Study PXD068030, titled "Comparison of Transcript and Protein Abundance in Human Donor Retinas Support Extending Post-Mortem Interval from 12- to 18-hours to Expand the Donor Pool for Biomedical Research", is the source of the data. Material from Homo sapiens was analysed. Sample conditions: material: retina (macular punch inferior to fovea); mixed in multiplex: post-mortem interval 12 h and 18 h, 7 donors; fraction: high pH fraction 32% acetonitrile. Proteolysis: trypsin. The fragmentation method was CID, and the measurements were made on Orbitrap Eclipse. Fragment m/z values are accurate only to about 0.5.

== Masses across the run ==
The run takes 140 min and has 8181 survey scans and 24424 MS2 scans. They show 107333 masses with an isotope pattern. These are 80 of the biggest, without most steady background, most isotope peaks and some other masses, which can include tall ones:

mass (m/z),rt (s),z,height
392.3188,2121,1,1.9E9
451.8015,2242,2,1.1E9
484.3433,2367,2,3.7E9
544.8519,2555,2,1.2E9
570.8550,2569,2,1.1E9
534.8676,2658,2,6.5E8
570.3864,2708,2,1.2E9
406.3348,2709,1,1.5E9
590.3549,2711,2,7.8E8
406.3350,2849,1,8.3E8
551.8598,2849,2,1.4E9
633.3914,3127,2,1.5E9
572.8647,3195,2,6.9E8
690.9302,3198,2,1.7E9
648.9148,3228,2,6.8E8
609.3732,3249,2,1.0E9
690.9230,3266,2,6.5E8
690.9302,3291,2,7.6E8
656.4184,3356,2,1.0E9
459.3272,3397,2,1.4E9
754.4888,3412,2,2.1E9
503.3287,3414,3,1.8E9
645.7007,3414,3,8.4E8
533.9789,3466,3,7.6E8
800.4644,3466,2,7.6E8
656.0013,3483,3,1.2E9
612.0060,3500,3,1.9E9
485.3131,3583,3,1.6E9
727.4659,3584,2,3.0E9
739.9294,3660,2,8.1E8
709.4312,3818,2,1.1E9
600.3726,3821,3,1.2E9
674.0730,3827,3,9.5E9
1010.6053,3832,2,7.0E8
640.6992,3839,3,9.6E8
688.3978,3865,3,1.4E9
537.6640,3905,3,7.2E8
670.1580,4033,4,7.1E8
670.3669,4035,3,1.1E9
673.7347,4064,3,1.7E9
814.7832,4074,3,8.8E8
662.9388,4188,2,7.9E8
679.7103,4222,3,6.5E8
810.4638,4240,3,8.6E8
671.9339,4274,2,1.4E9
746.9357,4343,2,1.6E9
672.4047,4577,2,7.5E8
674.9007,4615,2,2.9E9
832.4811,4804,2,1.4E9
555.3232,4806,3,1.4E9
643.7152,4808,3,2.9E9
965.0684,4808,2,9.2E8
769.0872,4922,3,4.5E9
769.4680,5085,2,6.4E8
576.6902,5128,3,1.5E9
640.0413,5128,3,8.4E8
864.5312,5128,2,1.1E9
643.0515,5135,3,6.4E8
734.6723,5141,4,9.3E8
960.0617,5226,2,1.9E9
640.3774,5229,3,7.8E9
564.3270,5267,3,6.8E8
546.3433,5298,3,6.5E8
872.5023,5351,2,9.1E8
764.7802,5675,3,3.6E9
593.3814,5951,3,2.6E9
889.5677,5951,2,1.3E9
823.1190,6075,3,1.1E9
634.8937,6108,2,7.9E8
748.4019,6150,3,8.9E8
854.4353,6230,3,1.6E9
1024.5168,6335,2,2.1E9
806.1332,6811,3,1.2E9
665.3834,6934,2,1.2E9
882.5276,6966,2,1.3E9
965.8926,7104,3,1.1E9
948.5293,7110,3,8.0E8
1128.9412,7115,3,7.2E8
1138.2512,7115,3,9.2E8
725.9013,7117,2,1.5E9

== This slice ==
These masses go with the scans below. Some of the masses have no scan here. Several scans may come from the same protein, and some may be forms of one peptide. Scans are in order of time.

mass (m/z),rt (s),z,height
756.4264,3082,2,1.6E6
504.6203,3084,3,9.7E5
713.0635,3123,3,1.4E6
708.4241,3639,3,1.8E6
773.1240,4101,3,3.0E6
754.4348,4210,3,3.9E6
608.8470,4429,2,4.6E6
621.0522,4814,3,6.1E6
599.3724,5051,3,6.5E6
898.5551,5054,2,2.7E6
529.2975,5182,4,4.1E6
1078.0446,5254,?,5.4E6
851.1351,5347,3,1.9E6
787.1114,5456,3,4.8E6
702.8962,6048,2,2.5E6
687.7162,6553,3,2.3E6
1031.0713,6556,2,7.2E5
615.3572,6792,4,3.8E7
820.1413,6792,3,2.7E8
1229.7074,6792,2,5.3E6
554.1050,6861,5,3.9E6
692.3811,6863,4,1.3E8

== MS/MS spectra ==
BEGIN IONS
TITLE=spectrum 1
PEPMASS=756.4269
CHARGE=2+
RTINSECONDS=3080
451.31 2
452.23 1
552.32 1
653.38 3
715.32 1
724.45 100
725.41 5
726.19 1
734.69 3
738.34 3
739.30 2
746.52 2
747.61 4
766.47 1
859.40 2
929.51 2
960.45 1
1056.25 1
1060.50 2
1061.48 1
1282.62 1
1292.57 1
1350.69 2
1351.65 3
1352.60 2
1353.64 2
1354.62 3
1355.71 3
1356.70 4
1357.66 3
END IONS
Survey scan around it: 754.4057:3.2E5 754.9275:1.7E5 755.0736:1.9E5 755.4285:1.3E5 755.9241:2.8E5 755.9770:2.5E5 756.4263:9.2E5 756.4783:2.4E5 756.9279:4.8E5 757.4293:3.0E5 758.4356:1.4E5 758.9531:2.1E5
Sequence: (tmtpro)-M(ox)MYLTTK(tmtpro) - very likely
Marked peaks: 747.61: prec-18^2+; 653.38: y3; 1060.50: y6; 451.31: y1; 859.40: b4; 552.32: y2; 960.45: b5

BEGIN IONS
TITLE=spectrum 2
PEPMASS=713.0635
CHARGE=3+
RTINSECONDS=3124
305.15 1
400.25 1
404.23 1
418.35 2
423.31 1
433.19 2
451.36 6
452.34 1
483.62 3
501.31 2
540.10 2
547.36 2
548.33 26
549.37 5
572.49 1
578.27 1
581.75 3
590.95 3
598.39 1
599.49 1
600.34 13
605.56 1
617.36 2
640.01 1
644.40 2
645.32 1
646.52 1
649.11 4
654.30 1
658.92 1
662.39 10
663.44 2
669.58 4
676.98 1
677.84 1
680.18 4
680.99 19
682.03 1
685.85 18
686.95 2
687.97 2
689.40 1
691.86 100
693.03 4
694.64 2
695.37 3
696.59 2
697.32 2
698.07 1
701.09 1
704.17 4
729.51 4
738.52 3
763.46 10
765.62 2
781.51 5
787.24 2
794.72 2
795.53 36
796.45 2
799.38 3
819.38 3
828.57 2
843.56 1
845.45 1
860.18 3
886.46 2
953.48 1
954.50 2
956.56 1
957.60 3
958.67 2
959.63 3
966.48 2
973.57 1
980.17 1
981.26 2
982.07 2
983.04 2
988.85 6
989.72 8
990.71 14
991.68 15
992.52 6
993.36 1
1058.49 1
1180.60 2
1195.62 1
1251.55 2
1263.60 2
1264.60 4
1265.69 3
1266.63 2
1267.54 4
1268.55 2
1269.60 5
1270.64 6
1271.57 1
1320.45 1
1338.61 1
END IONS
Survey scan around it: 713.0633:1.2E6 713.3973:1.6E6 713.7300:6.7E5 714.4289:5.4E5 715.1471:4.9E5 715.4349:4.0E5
Sequence: (tmtpro)-LC(cam)AGIM(ox)ITASHNPK(tmtpro) - near certain
Marked peaks: 795.53: b12^2+; 548.33: y2; 662.39: y3; 451.36: y1; 549.37: y2 iso1; 781.51: y4-18; 819.38: b5; 738.52: b11^2+; 799.38: y4; 957.60: y6; 590.95: b8^2+; 886.46: y5; 433.19: y1-18; 418.35: b1; 663.44: y3 iso1; 958.67: y6 iso1; 452.34: y1 iso1

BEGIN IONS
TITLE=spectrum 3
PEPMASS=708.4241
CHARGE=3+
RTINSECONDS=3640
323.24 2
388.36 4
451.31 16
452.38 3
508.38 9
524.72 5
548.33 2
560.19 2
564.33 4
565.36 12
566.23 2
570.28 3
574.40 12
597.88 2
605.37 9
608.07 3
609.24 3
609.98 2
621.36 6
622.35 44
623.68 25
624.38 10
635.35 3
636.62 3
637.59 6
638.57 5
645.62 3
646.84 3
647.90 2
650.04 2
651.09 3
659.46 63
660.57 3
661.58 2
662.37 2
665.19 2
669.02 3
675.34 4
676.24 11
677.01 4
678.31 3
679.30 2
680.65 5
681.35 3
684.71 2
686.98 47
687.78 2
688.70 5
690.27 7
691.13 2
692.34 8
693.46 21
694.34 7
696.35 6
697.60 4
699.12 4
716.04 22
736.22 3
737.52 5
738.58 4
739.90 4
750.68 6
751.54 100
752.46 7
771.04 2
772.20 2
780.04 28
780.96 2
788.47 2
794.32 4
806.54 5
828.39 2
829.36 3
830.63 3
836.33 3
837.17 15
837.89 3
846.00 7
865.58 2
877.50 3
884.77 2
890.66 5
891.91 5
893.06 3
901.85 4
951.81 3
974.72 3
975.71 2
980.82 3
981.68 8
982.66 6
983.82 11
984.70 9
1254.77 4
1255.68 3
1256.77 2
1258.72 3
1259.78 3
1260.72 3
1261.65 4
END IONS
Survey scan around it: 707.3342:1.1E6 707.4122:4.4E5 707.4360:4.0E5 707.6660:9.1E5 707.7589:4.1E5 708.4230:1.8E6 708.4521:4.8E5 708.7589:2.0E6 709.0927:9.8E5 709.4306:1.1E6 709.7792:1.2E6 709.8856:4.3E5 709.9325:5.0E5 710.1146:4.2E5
Sequence: (tmtpro)-QHGPPNIVVAIAGNK(tmtpro) - near certain
Marked peaks: 751.54: b12^2+; 659.46: b10^2+; 622.35: y3; 780.04: b13^2+; 623.68: b9^2+; 716.04: b11^2+; 693.46: y4; 451.31: y1; 837.17: b14^2+; 574.40: b8^2+; 565.36: y2; 676.24: y4-17; 605.37: y3-17; 694.34: y4 iso1; 806.54: y5; 877.50: y6; 570.28: b2; 452.38: y1 iso1; 566.23: y2 iso1

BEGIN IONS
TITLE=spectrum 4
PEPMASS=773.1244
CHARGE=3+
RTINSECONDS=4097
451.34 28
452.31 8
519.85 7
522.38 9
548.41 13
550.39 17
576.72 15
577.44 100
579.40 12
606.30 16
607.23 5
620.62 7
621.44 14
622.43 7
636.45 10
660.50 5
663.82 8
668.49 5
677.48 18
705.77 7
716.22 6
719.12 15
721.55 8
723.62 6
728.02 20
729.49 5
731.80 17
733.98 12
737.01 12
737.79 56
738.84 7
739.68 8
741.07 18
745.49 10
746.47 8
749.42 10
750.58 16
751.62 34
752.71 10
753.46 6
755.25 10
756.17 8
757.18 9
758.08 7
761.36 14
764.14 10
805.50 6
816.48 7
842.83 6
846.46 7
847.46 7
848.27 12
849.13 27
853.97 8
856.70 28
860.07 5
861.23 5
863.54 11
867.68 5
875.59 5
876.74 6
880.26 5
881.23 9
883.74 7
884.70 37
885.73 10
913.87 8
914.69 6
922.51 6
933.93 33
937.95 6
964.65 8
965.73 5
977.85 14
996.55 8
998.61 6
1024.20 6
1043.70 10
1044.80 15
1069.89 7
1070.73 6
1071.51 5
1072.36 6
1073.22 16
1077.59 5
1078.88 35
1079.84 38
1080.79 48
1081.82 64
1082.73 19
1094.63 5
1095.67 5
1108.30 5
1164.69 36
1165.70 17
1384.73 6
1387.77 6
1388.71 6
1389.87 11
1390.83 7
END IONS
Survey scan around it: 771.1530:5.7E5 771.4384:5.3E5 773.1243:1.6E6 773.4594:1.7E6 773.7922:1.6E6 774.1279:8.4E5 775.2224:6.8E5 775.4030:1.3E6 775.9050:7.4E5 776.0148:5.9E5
Sequence: (tmtpro)-WDK(tmtpro)N(deam)SLTLEAVK(tmtpro) - very likely
Marked peaks: 577.44: b4^2+; 884.70: b10^2+; 1164.69: y8; 933.93: b11^2+; 451.34: y1; 856.70: y10^2+; 849.13: b9^2+; 728.02: b7^2+; 677.48: b6^2+; 1165.70: y8 iso1; 550.39: y2; 606.30: b2; 750.58: y4; 719.12: b7-18^2+; 621.44: y3; 863.54: y5; 964.65: y6; 452.31: y1 iso1; 519.85: b3^2+; 622.43: y3 iso1; 607.23: b2 iso1; 1077.59: y7; 965.73: y6 iso1

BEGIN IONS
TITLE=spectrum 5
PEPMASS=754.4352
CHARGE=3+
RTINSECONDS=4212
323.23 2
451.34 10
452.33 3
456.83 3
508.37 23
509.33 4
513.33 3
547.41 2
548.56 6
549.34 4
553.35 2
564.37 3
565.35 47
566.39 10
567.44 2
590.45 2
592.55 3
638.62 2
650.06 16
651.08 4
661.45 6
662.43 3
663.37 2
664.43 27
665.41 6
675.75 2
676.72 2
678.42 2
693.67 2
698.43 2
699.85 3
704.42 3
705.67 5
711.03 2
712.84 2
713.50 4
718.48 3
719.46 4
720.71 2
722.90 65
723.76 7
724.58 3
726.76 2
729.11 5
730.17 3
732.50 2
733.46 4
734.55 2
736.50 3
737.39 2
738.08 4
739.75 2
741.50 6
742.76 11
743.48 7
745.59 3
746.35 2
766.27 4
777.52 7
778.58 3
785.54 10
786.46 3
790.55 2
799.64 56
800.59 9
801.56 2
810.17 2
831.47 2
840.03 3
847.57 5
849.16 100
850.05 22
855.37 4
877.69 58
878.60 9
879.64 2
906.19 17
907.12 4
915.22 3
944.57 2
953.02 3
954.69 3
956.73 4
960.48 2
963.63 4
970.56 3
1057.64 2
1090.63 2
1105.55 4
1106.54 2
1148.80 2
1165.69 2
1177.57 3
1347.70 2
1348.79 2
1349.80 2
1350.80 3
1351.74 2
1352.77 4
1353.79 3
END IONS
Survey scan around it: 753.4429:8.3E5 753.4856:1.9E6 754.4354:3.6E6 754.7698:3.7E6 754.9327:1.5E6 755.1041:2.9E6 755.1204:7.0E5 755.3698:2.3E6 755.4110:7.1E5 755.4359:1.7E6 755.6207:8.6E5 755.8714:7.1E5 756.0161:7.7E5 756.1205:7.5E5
Sequence: (tmtpro)-SHQGVVIASDWLVGGK(tmtpro) - near certain
Marked peaks: 849.16: b13^2+; 877.69: b14^2+; 799.64: b12^2+; 565.35: y3; 664.43: y4; 508.37: y2; 906.19: b15^2+; 650.06: b10^2+; 742.76: b11^2+; 785.54: a5; 566.39: y3 iso1; 451.34: y1; 777.52: y5; 665.41: y4 iso1; 509.33: y2 iso1; 963.63: y6; 778.58: y5 iso1; 452.33: y1 iso1

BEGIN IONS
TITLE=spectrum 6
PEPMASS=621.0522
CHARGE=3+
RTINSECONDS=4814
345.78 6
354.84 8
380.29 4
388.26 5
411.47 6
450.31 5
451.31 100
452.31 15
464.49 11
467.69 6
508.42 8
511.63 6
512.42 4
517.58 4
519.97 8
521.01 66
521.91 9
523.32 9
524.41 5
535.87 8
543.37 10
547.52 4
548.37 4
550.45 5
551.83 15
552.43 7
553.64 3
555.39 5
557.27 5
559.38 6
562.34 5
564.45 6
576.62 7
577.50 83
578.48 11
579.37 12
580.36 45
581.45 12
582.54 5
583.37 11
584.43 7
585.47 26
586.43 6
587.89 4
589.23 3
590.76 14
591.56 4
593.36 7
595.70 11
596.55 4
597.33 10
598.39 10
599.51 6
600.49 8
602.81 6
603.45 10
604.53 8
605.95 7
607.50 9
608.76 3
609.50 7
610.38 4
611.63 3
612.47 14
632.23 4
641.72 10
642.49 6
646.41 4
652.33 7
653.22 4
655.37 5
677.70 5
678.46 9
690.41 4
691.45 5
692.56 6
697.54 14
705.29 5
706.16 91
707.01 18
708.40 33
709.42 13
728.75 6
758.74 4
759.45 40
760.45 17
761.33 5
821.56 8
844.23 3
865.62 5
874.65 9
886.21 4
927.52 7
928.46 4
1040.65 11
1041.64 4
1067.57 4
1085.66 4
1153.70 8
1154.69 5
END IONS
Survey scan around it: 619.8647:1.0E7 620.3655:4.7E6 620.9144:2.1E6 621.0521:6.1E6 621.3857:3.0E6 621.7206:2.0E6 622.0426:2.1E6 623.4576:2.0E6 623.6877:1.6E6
Sequence: (tmtpro)-NINIPALLQEK(tmtpro) - near certain
Marked peaks: 451.31: y1; 706.16: b10^2+; 577.50: b8^2+; 521.01: b7^2+; 580.36: y2; 759.45: b4; 708.40: y3; 760.45: b4 iso1; 452.31: y1 iso1; 551.83: y7^2+; 709.42: y3 iso1; 581.45: y2 iso1; 1040.65: b7; 464.49: b6^2+; 641.72: b9^2+; 354.84: y3^2+; 821.56: y4; 1153.70: b8; 927.52: b6; 1154.69: b8 iso1; 562.34: y2-18; 690.41: y3-18; 1041.64: b7 iso1; 928.46: b6 iso1; 646.41: b3

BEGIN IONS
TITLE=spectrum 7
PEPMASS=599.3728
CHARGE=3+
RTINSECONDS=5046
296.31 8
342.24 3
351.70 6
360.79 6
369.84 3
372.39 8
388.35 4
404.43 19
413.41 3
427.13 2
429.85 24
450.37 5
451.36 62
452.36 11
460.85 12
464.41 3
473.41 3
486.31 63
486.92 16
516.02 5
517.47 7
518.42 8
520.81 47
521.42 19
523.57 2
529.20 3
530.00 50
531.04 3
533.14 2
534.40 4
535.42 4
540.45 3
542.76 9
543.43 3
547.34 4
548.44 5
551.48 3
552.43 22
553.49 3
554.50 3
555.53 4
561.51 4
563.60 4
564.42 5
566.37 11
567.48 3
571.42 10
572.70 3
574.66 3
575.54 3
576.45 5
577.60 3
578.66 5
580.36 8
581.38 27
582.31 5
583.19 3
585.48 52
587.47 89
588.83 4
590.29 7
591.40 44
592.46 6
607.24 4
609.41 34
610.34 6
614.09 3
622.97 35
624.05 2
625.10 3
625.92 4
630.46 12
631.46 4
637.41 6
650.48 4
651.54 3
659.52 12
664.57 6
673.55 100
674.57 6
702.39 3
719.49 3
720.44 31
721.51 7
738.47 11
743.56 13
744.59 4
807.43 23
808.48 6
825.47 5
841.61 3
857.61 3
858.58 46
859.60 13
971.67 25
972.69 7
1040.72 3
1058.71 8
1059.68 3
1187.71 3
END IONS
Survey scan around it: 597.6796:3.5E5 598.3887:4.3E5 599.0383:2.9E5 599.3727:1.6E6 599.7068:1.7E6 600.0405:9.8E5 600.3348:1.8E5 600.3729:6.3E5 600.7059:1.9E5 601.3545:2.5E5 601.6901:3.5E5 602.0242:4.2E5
Sequence: (tmtpro)-LVLLDLSEGTK(tmtpro) - near certain
Marked peaks: 673.55: b10^2+; 486.31: b6^2+; 451.36: y1; 585.48: b8-18^2+; 530.00: b7^2+; 520.81: b7-18^2+; 858.58: b5; 591.40: y3-18; 622.97: b9^2+; 609.41: y3; 720.44: y4-18; 971.67: b6; 429.85: b5^2+; 807.43: y5-18; 552.43: y2; 404.43: y5-18^2+; 859.60: b5 iso1; 743.56: b4; 630.46: b3; 460.85: y6-18^2+; 452.36: y1 iso1; 738.47: y4; 372.39: b4^2+; 518.42: y7-18^2+; 1058.71: b7; 972.69: b6 iso1; 517.47: b2; 610.34: y3 iso1; 825.47: y5; 631.46: b3 iso1; 534.40: y2-18; 744.59: b4 iso1; 553.49: y2 iso1; 1040.72: b7-18; 1059.68: b7 iso1; 1187.71: b8

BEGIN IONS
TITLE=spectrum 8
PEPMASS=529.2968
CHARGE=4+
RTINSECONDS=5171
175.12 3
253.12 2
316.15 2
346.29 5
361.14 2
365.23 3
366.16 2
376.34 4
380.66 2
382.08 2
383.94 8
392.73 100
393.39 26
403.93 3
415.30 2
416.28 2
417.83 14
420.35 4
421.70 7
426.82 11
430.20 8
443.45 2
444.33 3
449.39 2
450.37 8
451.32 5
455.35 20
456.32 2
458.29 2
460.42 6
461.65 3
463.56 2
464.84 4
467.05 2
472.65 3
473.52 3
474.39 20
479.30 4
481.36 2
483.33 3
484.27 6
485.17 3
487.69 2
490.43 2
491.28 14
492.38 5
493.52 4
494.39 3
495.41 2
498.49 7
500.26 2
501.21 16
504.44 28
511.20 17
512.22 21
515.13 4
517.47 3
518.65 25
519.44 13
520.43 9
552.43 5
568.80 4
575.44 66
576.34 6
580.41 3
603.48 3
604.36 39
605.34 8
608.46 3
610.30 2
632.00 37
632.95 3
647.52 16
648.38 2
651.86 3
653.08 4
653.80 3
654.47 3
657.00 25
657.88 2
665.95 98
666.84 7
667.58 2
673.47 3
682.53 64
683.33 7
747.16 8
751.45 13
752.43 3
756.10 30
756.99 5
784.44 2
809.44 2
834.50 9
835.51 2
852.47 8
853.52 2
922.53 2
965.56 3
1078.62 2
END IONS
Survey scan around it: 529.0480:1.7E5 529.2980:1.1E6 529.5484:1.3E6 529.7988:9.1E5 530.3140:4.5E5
Sequence: (tmtpro)-DALFTILHDLRPQDR - near certain
Marked peaks: 392.73: y6^2+; 665.95: b9^2+; 575.44: y9^2+; 682.53: y11^2+; 604.36: b3; 632.00: y10^2+; 756.10: y12^2+; 504.44: y12^3+; 518.65: y8^2+; 657.00: b9-18^2+; 455.35: y11^3+; 647.52: b14^3+; 491.28: b2; 751.45: b4; 426.82: b5^2+; 834.50: b5-18; 852.47: b5; 605.34: b3 iso1; 450.37: y7^2+; 492.38: b2 iso1; 420.35: b1; 608.46: b8^2+; 965.56: b6; 175.12: y1; 752.43: b4 iso1; 835.51: b5-18 iso1; 853.52: b5 iso1; 1078.62: b7; 784.44: y6

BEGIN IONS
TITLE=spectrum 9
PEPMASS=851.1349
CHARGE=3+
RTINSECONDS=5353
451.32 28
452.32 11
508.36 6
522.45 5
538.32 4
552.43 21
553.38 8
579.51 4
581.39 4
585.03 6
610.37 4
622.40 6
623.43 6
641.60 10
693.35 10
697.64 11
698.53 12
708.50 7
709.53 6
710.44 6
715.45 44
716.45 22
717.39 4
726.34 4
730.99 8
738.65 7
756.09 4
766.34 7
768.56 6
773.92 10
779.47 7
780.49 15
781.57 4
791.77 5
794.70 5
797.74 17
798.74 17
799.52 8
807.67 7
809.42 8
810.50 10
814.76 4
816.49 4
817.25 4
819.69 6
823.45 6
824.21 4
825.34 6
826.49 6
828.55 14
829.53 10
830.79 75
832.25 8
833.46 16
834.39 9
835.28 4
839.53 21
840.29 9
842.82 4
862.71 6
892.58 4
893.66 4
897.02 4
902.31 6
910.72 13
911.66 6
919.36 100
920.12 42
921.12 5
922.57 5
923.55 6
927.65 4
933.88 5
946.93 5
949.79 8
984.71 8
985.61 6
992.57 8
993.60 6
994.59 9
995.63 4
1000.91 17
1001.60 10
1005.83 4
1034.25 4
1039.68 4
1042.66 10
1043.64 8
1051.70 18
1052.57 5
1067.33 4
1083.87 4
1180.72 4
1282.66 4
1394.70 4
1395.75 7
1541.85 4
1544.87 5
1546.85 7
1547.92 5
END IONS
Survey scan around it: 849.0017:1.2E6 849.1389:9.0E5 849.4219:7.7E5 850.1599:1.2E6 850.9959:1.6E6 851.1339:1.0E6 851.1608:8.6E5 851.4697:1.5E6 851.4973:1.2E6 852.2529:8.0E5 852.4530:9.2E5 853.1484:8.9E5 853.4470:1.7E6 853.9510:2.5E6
Sequence: (tmtpro)-FEGSTLNDLLNSQIYTK(tmtpro) - near certain
Marked peaks: 919.36: b14^2+; 715.45: y3; 451.32: y1; 716.45: y3 iso1; 552.43: y2; 798.74: b12^2+ or y11-17^2+; 1000.91: b15^2+; 828.55: y4; 641.60: b9^2+; 810.50: y4-18; 809.42: b5-17; 610.37: a3; 1394.70: b10; 581.39: b2

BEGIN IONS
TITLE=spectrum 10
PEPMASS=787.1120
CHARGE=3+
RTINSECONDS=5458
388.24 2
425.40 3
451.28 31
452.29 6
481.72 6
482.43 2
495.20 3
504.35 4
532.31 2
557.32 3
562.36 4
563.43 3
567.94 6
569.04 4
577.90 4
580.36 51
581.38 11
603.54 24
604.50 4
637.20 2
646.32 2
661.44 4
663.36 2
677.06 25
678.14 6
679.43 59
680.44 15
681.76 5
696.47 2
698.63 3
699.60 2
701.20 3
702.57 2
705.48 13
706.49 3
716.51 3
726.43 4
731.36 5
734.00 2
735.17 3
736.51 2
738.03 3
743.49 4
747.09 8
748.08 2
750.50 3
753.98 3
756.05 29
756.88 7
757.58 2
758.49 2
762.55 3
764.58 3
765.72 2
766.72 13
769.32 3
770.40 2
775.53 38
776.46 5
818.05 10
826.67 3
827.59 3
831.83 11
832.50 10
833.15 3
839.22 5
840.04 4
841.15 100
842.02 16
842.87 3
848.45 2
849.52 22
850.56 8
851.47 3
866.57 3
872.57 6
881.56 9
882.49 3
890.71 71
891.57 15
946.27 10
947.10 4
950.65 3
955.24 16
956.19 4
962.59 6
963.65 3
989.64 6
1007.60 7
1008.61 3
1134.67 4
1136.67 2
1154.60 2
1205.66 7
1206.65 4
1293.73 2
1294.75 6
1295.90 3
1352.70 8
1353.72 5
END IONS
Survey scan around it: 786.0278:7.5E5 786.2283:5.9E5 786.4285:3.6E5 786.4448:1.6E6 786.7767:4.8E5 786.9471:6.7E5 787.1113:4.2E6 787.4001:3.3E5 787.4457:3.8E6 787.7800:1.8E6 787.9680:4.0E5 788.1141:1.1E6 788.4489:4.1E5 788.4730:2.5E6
Sequence: (tmtpro)-TMVNVLGDAFGTGIVEK(tmtpro) - near certain
Marked peaks: 841.15: b14^2+; 890.71: b15^2+; 679.43: y3; 580.36: y2; 775.53: b13-18^2+; 451.28: y1; 756.05: y12^2+ or b12^2+; 677.06: b10^2+; 603.54: b9^2+; 849.52: y5 or b5; 955.24: b16^2+; 680.44: y3 iso1; 705.48: b11^2+; 581.38: y2 iso1; 946.27: b16-18^2+; 881.56: b15-18^2+; 747.09: b12-18^2+ or y12-18^2+; 1352.70: b10; 1205.66: b9; 1007.60: y7; 962.59: b6; 452.29: y1 iso1; 1353.72: b10 iso1; 577.90: y8^2+; 661.44: y3-18; 562.36: y2-18; 1206.65: b9 iso1; 1134.67: b8; 750.50: b4; 1008.61: y7 iso1; 950.65: y6; 963.65: b6 iso1; 1154.60: y8

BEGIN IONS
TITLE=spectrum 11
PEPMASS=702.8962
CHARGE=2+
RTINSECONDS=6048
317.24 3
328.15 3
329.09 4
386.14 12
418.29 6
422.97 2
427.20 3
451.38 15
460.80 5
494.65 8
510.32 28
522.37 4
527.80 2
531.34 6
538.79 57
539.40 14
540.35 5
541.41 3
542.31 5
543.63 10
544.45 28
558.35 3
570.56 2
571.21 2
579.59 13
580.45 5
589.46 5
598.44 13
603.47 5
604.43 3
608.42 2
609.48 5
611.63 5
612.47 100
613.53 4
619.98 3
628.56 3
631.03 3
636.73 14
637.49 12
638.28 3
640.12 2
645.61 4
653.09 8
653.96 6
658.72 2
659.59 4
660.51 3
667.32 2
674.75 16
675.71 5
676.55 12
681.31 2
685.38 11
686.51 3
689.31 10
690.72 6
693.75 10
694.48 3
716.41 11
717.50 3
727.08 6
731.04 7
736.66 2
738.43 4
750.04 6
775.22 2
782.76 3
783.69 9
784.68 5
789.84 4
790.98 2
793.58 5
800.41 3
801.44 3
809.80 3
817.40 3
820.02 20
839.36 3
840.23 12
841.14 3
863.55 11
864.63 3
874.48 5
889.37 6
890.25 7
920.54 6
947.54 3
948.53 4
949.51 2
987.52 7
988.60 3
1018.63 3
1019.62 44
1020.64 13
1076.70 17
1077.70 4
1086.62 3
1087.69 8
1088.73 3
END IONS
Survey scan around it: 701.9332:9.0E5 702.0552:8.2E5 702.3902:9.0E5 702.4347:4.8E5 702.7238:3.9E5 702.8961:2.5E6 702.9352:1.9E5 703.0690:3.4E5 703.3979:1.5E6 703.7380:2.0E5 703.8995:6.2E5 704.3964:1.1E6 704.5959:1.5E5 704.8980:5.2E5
Sequence: (tmtpro)-LIGQFGVGFY - likely; (tmtpro)-IIGQFGVGFY - long shot
These differ only by I and L, which have the same mass.
Marked peaks (top candidate): 1019.62: b7; 1076.70: b8; 1020.64: b7 iso1; 386.14: y3; 716.41: b4; 863.55: b5; 689.31: y6; 693.75: prec-18^2+; 987.52: y9; 920.54: b6; 531.34: b2; 418.29: b1; 542.31: y5; 874.48: y8; 329.09: y2; 1077.70: b8 iso1; 864.63: b5 iso1; 817.40: y7; 988.60: y9 iso1; 717.50: b4 iso1

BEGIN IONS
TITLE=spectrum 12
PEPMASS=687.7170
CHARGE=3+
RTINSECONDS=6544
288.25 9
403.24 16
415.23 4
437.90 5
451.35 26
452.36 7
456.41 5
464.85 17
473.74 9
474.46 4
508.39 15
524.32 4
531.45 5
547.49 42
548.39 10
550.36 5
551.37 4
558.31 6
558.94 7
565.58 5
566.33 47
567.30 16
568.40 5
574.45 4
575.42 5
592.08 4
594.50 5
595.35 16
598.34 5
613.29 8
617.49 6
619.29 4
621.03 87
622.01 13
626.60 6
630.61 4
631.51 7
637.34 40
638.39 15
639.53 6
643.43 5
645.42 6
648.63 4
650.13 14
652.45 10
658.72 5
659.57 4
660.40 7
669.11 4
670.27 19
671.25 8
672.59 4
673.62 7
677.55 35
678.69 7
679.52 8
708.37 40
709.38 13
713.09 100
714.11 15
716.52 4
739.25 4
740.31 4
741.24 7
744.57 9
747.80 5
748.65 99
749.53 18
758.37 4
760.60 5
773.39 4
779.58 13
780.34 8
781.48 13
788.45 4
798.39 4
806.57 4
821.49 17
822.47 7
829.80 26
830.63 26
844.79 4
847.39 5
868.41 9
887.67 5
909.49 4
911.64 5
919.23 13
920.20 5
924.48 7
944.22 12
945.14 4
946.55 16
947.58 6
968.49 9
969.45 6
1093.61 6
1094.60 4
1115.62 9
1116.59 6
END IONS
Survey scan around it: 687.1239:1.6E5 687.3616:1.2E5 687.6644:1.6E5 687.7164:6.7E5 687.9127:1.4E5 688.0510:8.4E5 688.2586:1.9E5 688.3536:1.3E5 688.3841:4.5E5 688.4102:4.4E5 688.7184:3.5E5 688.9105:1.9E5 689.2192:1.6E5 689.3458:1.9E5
Sequence: (tmtpro)-LINDSVFFLAAYDLR - near certain
Marked peaks: 713.09: b10^2+; 748.65: b11^2+; 621.03: b8^2+; 566.33: y4; 547.49: b7^2+; 708.37: y6; 637.34: y5; 677.55: b9^2+; 821.49: y7; 567.30: y4 iso1; 946.55: b6; 403.24: y3; 638.39: y5 iso1; 709.38: y6 iso1; 944.22: b14^2+; 1115.62: y9; 968.49: y8; 288.25: y2; 1093.61: b7; 1116.59: y9 iso1; 947.58: b6 iso1; 558.31: y9^2+; 645.42: b3; 969.45: y8 iso1; 531.45: b2; 619.29: y5-18; 1094.60: b7 iso1

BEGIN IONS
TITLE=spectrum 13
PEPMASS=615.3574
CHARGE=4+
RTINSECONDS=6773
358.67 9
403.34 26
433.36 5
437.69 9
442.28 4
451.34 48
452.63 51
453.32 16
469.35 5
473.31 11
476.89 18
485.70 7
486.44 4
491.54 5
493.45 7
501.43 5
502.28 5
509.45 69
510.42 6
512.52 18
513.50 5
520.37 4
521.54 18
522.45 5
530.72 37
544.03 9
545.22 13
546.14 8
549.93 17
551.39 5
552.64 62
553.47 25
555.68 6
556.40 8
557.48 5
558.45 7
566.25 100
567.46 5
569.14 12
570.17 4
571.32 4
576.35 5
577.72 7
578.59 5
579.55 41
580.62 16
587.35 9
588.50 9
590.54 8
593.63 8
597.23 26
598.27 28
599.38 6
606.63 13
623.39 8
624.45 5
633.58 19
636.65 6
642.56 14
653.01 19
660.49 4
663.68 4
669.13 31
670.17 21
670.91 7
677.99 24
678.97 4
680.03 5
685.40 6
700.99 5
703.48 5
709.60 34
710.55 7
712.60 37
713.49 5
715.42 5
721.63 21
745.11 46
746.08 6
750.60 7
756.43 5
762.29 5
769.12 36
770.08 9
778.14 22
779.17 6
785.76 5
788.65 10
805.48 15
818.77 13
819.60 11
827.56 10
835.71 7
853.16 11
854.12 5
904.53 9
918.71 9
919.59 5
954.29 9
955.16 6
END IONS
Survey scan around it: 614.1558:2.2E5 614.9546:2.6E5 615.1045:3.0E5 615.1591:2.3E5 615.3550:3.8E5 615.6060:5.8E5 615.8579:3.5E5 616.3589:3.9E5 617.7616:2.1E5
Sequence: (tmtpro)-DGVSAAVISAELASFLATK(tmtpro) - near certain
Marked peaks: 552.64: b9^2+ or y2; 451.34: y1; 745.11: b13^2+; 579.55: b10-18^2+; 709.60: b12^2+; 677.99: y10^2+; 778.14: y12^2+; 721.63: y11^2+; 653.01: b11^2+; 521.54: y7^2+; 805.48: b6; 642.56: y9^2+; 853.16: b15-18^2+; 788.65: b14^2+; 827.56: y13^2+; 954.29: b17^2+; 904.53: b7; 544.03: b9-18^2+; 918.71: b16^2+; 623.39: y3; 576.35: b3

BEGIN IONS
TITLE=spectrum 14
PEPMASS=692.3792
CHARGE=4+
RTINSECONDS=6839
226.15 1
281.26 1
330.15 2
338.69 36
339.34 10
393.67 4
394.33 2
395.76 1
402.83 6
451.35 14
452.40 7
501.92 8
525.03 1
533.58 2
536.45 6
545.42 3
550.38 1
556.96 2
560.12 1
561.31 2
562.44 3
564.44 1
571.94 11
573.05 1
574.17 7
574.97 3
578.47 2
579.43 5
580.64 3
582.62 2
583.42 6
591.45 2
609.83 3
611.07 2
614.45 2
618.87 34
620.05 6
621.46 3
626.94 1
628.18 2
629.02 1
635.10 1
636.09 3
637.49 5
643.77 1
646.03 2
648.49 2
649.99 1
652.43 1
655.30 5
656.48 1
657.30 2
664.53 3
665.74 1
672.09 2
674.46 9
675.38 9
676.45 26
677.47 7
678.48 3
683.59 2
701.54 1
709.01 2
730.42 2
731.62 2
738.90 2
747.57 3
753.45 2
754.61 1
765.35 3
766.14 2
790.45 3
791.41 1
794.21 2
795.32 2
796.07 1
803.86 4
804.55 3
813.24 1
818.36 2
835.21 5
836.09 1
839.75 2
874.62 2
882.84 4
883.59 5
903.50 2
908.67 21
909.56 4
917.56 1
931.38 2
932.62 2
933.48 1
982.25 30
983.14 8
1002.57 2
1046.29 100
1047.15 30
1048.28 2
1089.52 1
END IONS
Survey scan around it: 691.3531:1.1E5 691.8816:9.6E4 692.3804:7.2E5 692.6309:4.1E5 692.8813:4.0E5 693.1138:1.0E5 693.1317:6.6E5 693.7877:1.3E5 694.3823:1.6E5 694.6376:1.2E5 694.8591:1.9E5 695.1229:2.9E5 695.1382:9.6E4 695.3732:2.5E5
Sequence: (tmtpro)-ELNELVSAIEEHFFQPQK(tmtpro) - near certain
Marked peaks: 1046.29: b15^2+; 338.69: y3^2+; 982.25: b14^2+; 676.45: y3; 908.67: b13^2+; 451.35: y1; 677.47: y3 iso1; 579.43: y2; 835.21: b12^2+; 637.49: b9^2+; 804.55: y4; 790.45: b4; 747.57: y9^2+; 932.62: y13^2+; 903.50: b5; 839.75: y11^2+; 791.41: b4 iso1

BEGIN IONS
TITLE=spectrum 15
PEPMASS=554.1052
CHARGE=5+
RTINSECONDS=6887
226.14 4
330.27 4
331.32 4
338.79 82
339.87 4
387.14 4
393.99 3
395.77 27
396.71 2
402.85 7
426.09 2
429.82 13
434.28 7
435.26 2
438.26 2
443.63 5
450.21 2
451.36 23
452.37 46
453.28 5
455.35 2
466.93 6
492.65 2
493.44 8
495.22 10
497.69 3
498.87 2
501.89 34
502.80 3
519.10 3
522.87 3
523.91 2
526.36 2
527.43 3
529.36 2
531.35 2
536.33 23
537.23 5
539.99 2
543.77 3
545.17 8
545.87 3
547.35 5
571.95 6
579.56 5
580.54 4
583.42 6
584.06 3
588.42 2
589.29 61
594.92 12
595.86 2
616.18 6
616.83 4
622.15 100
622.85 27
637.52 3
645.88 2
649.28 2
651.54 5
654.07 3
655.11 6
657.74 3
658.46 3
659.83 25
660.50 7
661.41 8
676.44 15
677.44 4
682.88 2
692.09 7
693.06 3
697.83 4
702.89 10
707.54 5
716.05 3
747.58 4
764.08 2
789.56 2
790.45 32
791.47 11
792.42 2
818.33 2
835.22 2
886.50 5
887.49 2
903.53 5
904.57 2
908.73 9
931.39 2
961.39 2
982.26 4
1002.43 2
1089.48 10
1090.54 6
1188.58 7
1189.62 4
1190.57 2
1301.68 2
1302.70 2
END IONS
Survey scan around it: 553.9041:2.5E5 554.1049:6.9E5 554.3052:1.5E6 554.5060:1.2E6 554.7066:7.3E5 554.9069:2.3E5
The same neutral mass as scan 14, at another charge. The peaks in common include scan 14's b4, b5, b9^2+, b13^2+, y1, y3, y3^2+ and y9^2+.
Sequence: (tmtpro)-ELNELVSAIEEHFFQPQK(tmtpro) - near certain
Marked peaks: 622.15: y13^3+; 338.79: y3^2+; 589.29: y12^3+; 452.37: b5^2+; 501.89: b6^2+; 790.45: b4; 395.77: b4^2+; 659.83: y14^3+; 451.36: y1; 536.33: y10^3+ or b7-18^2+; 676.44: y3; 791.47: b4 iso1; 702.89: y15^3+; 908.73: b13^2+; 661.41: b3; 547.35: b2; 903.53: b5; 886.50: b5-17; 677.44: y3 iso1; 747.58: y9^2+; 658.46: y3-18; 637.52: b9^2+; 529.36: b2-18; 904.57: b5 iso1; 887.49: b5-17 iso1

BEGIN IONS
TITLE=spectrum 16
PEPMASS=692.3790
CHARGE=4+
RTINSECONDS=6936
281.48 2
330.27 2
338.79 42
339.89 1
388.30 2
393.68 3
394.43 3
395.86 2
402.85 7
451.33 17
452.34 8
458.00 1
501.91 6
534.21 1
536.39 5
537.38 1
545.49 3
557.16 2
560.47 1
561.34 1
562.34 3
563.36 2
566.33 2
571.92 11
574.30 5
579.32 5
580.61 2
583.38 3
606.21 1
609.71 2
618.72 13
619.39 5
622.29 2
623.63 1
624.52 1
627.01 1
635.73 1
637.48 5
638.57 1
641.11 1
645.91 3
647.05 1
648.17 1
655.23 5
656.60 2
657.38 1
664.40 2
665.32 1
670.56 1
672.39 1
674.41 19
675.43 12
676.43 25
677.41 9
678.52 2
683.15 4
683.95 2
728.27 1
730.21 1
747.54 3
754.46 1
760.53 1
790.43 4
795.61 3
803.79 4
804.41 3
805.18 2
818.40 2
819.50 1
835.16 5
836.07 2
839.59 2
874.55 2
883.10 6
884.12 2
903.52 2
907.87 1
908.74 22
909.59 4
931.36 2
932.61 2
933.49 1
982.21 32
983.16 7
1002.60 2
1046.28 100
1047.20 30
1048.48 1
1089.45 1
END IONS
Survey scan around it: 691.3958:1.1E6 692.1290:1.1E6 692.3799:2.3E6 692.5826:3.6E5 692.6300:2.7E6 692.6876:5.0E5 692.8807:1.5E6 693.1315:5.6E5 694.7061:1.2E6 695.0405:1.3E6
The same precursor as scan 14, but 2 min later. Recurring here: scan 14's y1, y2, y3, y3^2+, y4, y9^2+, y11^2+ and y13^2+.
Sequence: (tmtpro)-ELNELVSAIEEHFFQPQK(tmtpro) - near certain
Marked peaks: 1046.28: b15^2+; 338.79: y3^2+; 982.21: b14^2+; 676.43: y3; 908.74: b13^2+; 451.33: y1; 618.72: y7^2+; 677.41: y3 iso1; 883.10: y12^2+; 637.48: b9^2+; 835.16: b12^2+; 579.32: y2; 790.43: b4; 747.54: y9^2+; 804.41: y4; 562.34: y2-17; 932.61: y13^2+; 839.59: y11^2+; 903.52: b5

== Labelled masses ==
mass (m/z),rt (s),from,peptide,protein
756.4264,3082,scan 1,(tmtpro)-M(ox)MYLTTK(tmtpro),MPP2
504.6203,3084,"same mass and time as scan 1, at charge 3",(tmtpro)-M(ox)MYLTTK(tmtpro),MPP2
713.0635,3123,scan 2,(tmtpro)-LC(cam)AGIM(ox)ITASHNPK(tmtpro),PGM2
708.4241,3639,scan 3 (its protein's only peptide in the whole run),(tmtpro)-QHGPPNIVVAIAGNK(tmtpro),RAB22A (rests on one peptide)
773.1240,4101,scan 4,(tmtpro)-WDK(tmtpro)N(deam)SLTLEAVK(tmtpro),PGM2
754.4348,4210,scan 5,(tmtpro)-SHQGVVIASDWLVGGK(tmtpro),WDR37
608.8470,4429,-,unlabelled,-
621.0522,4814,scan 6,(tmtpro)-NINIPALLQEK(tmtpro),WDR37
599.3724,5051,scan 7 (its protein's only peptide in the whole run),(tmtpro)-LVLLDLSEGTK(tmtpro),UEVLD (rests on one peptide)
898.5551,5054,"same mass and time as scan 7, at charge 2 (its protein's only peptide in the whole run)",(tmtpro)-LVLLDLSEGTK(tmtpro),UEVLD (rests on one peptide)
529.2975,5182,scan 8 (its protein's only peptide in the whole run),(tmtpro)-DALFTILHDLRPQDR,ITIH5 (rests on one peptide)
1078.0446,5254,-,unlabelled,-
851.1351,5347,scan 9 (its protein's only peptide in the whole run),(tmtpro)-FEGSTLNDLLNSQIYTK(tmtpro),CUL9 (rests on one peptide)
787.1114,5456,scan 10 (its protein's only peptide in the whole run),(tmtpro)-TMVNVLGDAFGTGIVEK(tmtpro),SLC1A1 (rests on one peptide)
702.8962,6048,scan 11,(tmtpro)-LIGQFGVGFY (I or L uncertain),HSP90B1 (or a close relative)
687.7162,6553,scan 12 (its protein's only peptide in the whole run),(tmtpro)-LINDSVFFLAAYDLR,TBCC (rests on one peptide)
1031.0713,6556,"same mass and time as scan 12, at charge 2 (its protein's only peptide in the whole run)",(tmtpro)-LINDSVFFLAAYDLR,TBCC (rests on one peptide)
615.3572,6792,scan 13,(tmtpro)-DGVSAAVISAELASFLATK(tmtpro),PGM2
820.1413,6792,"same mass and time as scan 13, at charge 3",(tmtpro)-DGVSAAVISAELASFLATK(tmtpro),PGM2
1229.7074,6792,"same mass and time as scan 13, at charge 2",(tmtpro)-DGVSAAVISAELASFLATK(tmtpro),PGM2
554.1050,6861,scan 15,(tmtpro)-ELNELVSAIEEHFFQPQK(tmtpro),PGM2
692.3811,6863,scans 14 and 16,(tmtpro)-ELNELVSAIEEHFFQPQK(tmtpro),PGM2

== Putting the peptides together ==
- Scans 2, 4, 13, 14, 15 and 16: 4 peptides of Phosphopentomutase (PGM2, Q96G03). These scans cover residues 25-36, 156-169, 439-457 and 587-604 of its 612 residues.
- Scans 5 and 6: 2 peptides of WD repeat-containing protein 37 (WDR37, Q9Y2I8). These scans cover residues 279-294 and 484-494 of its 494 residues.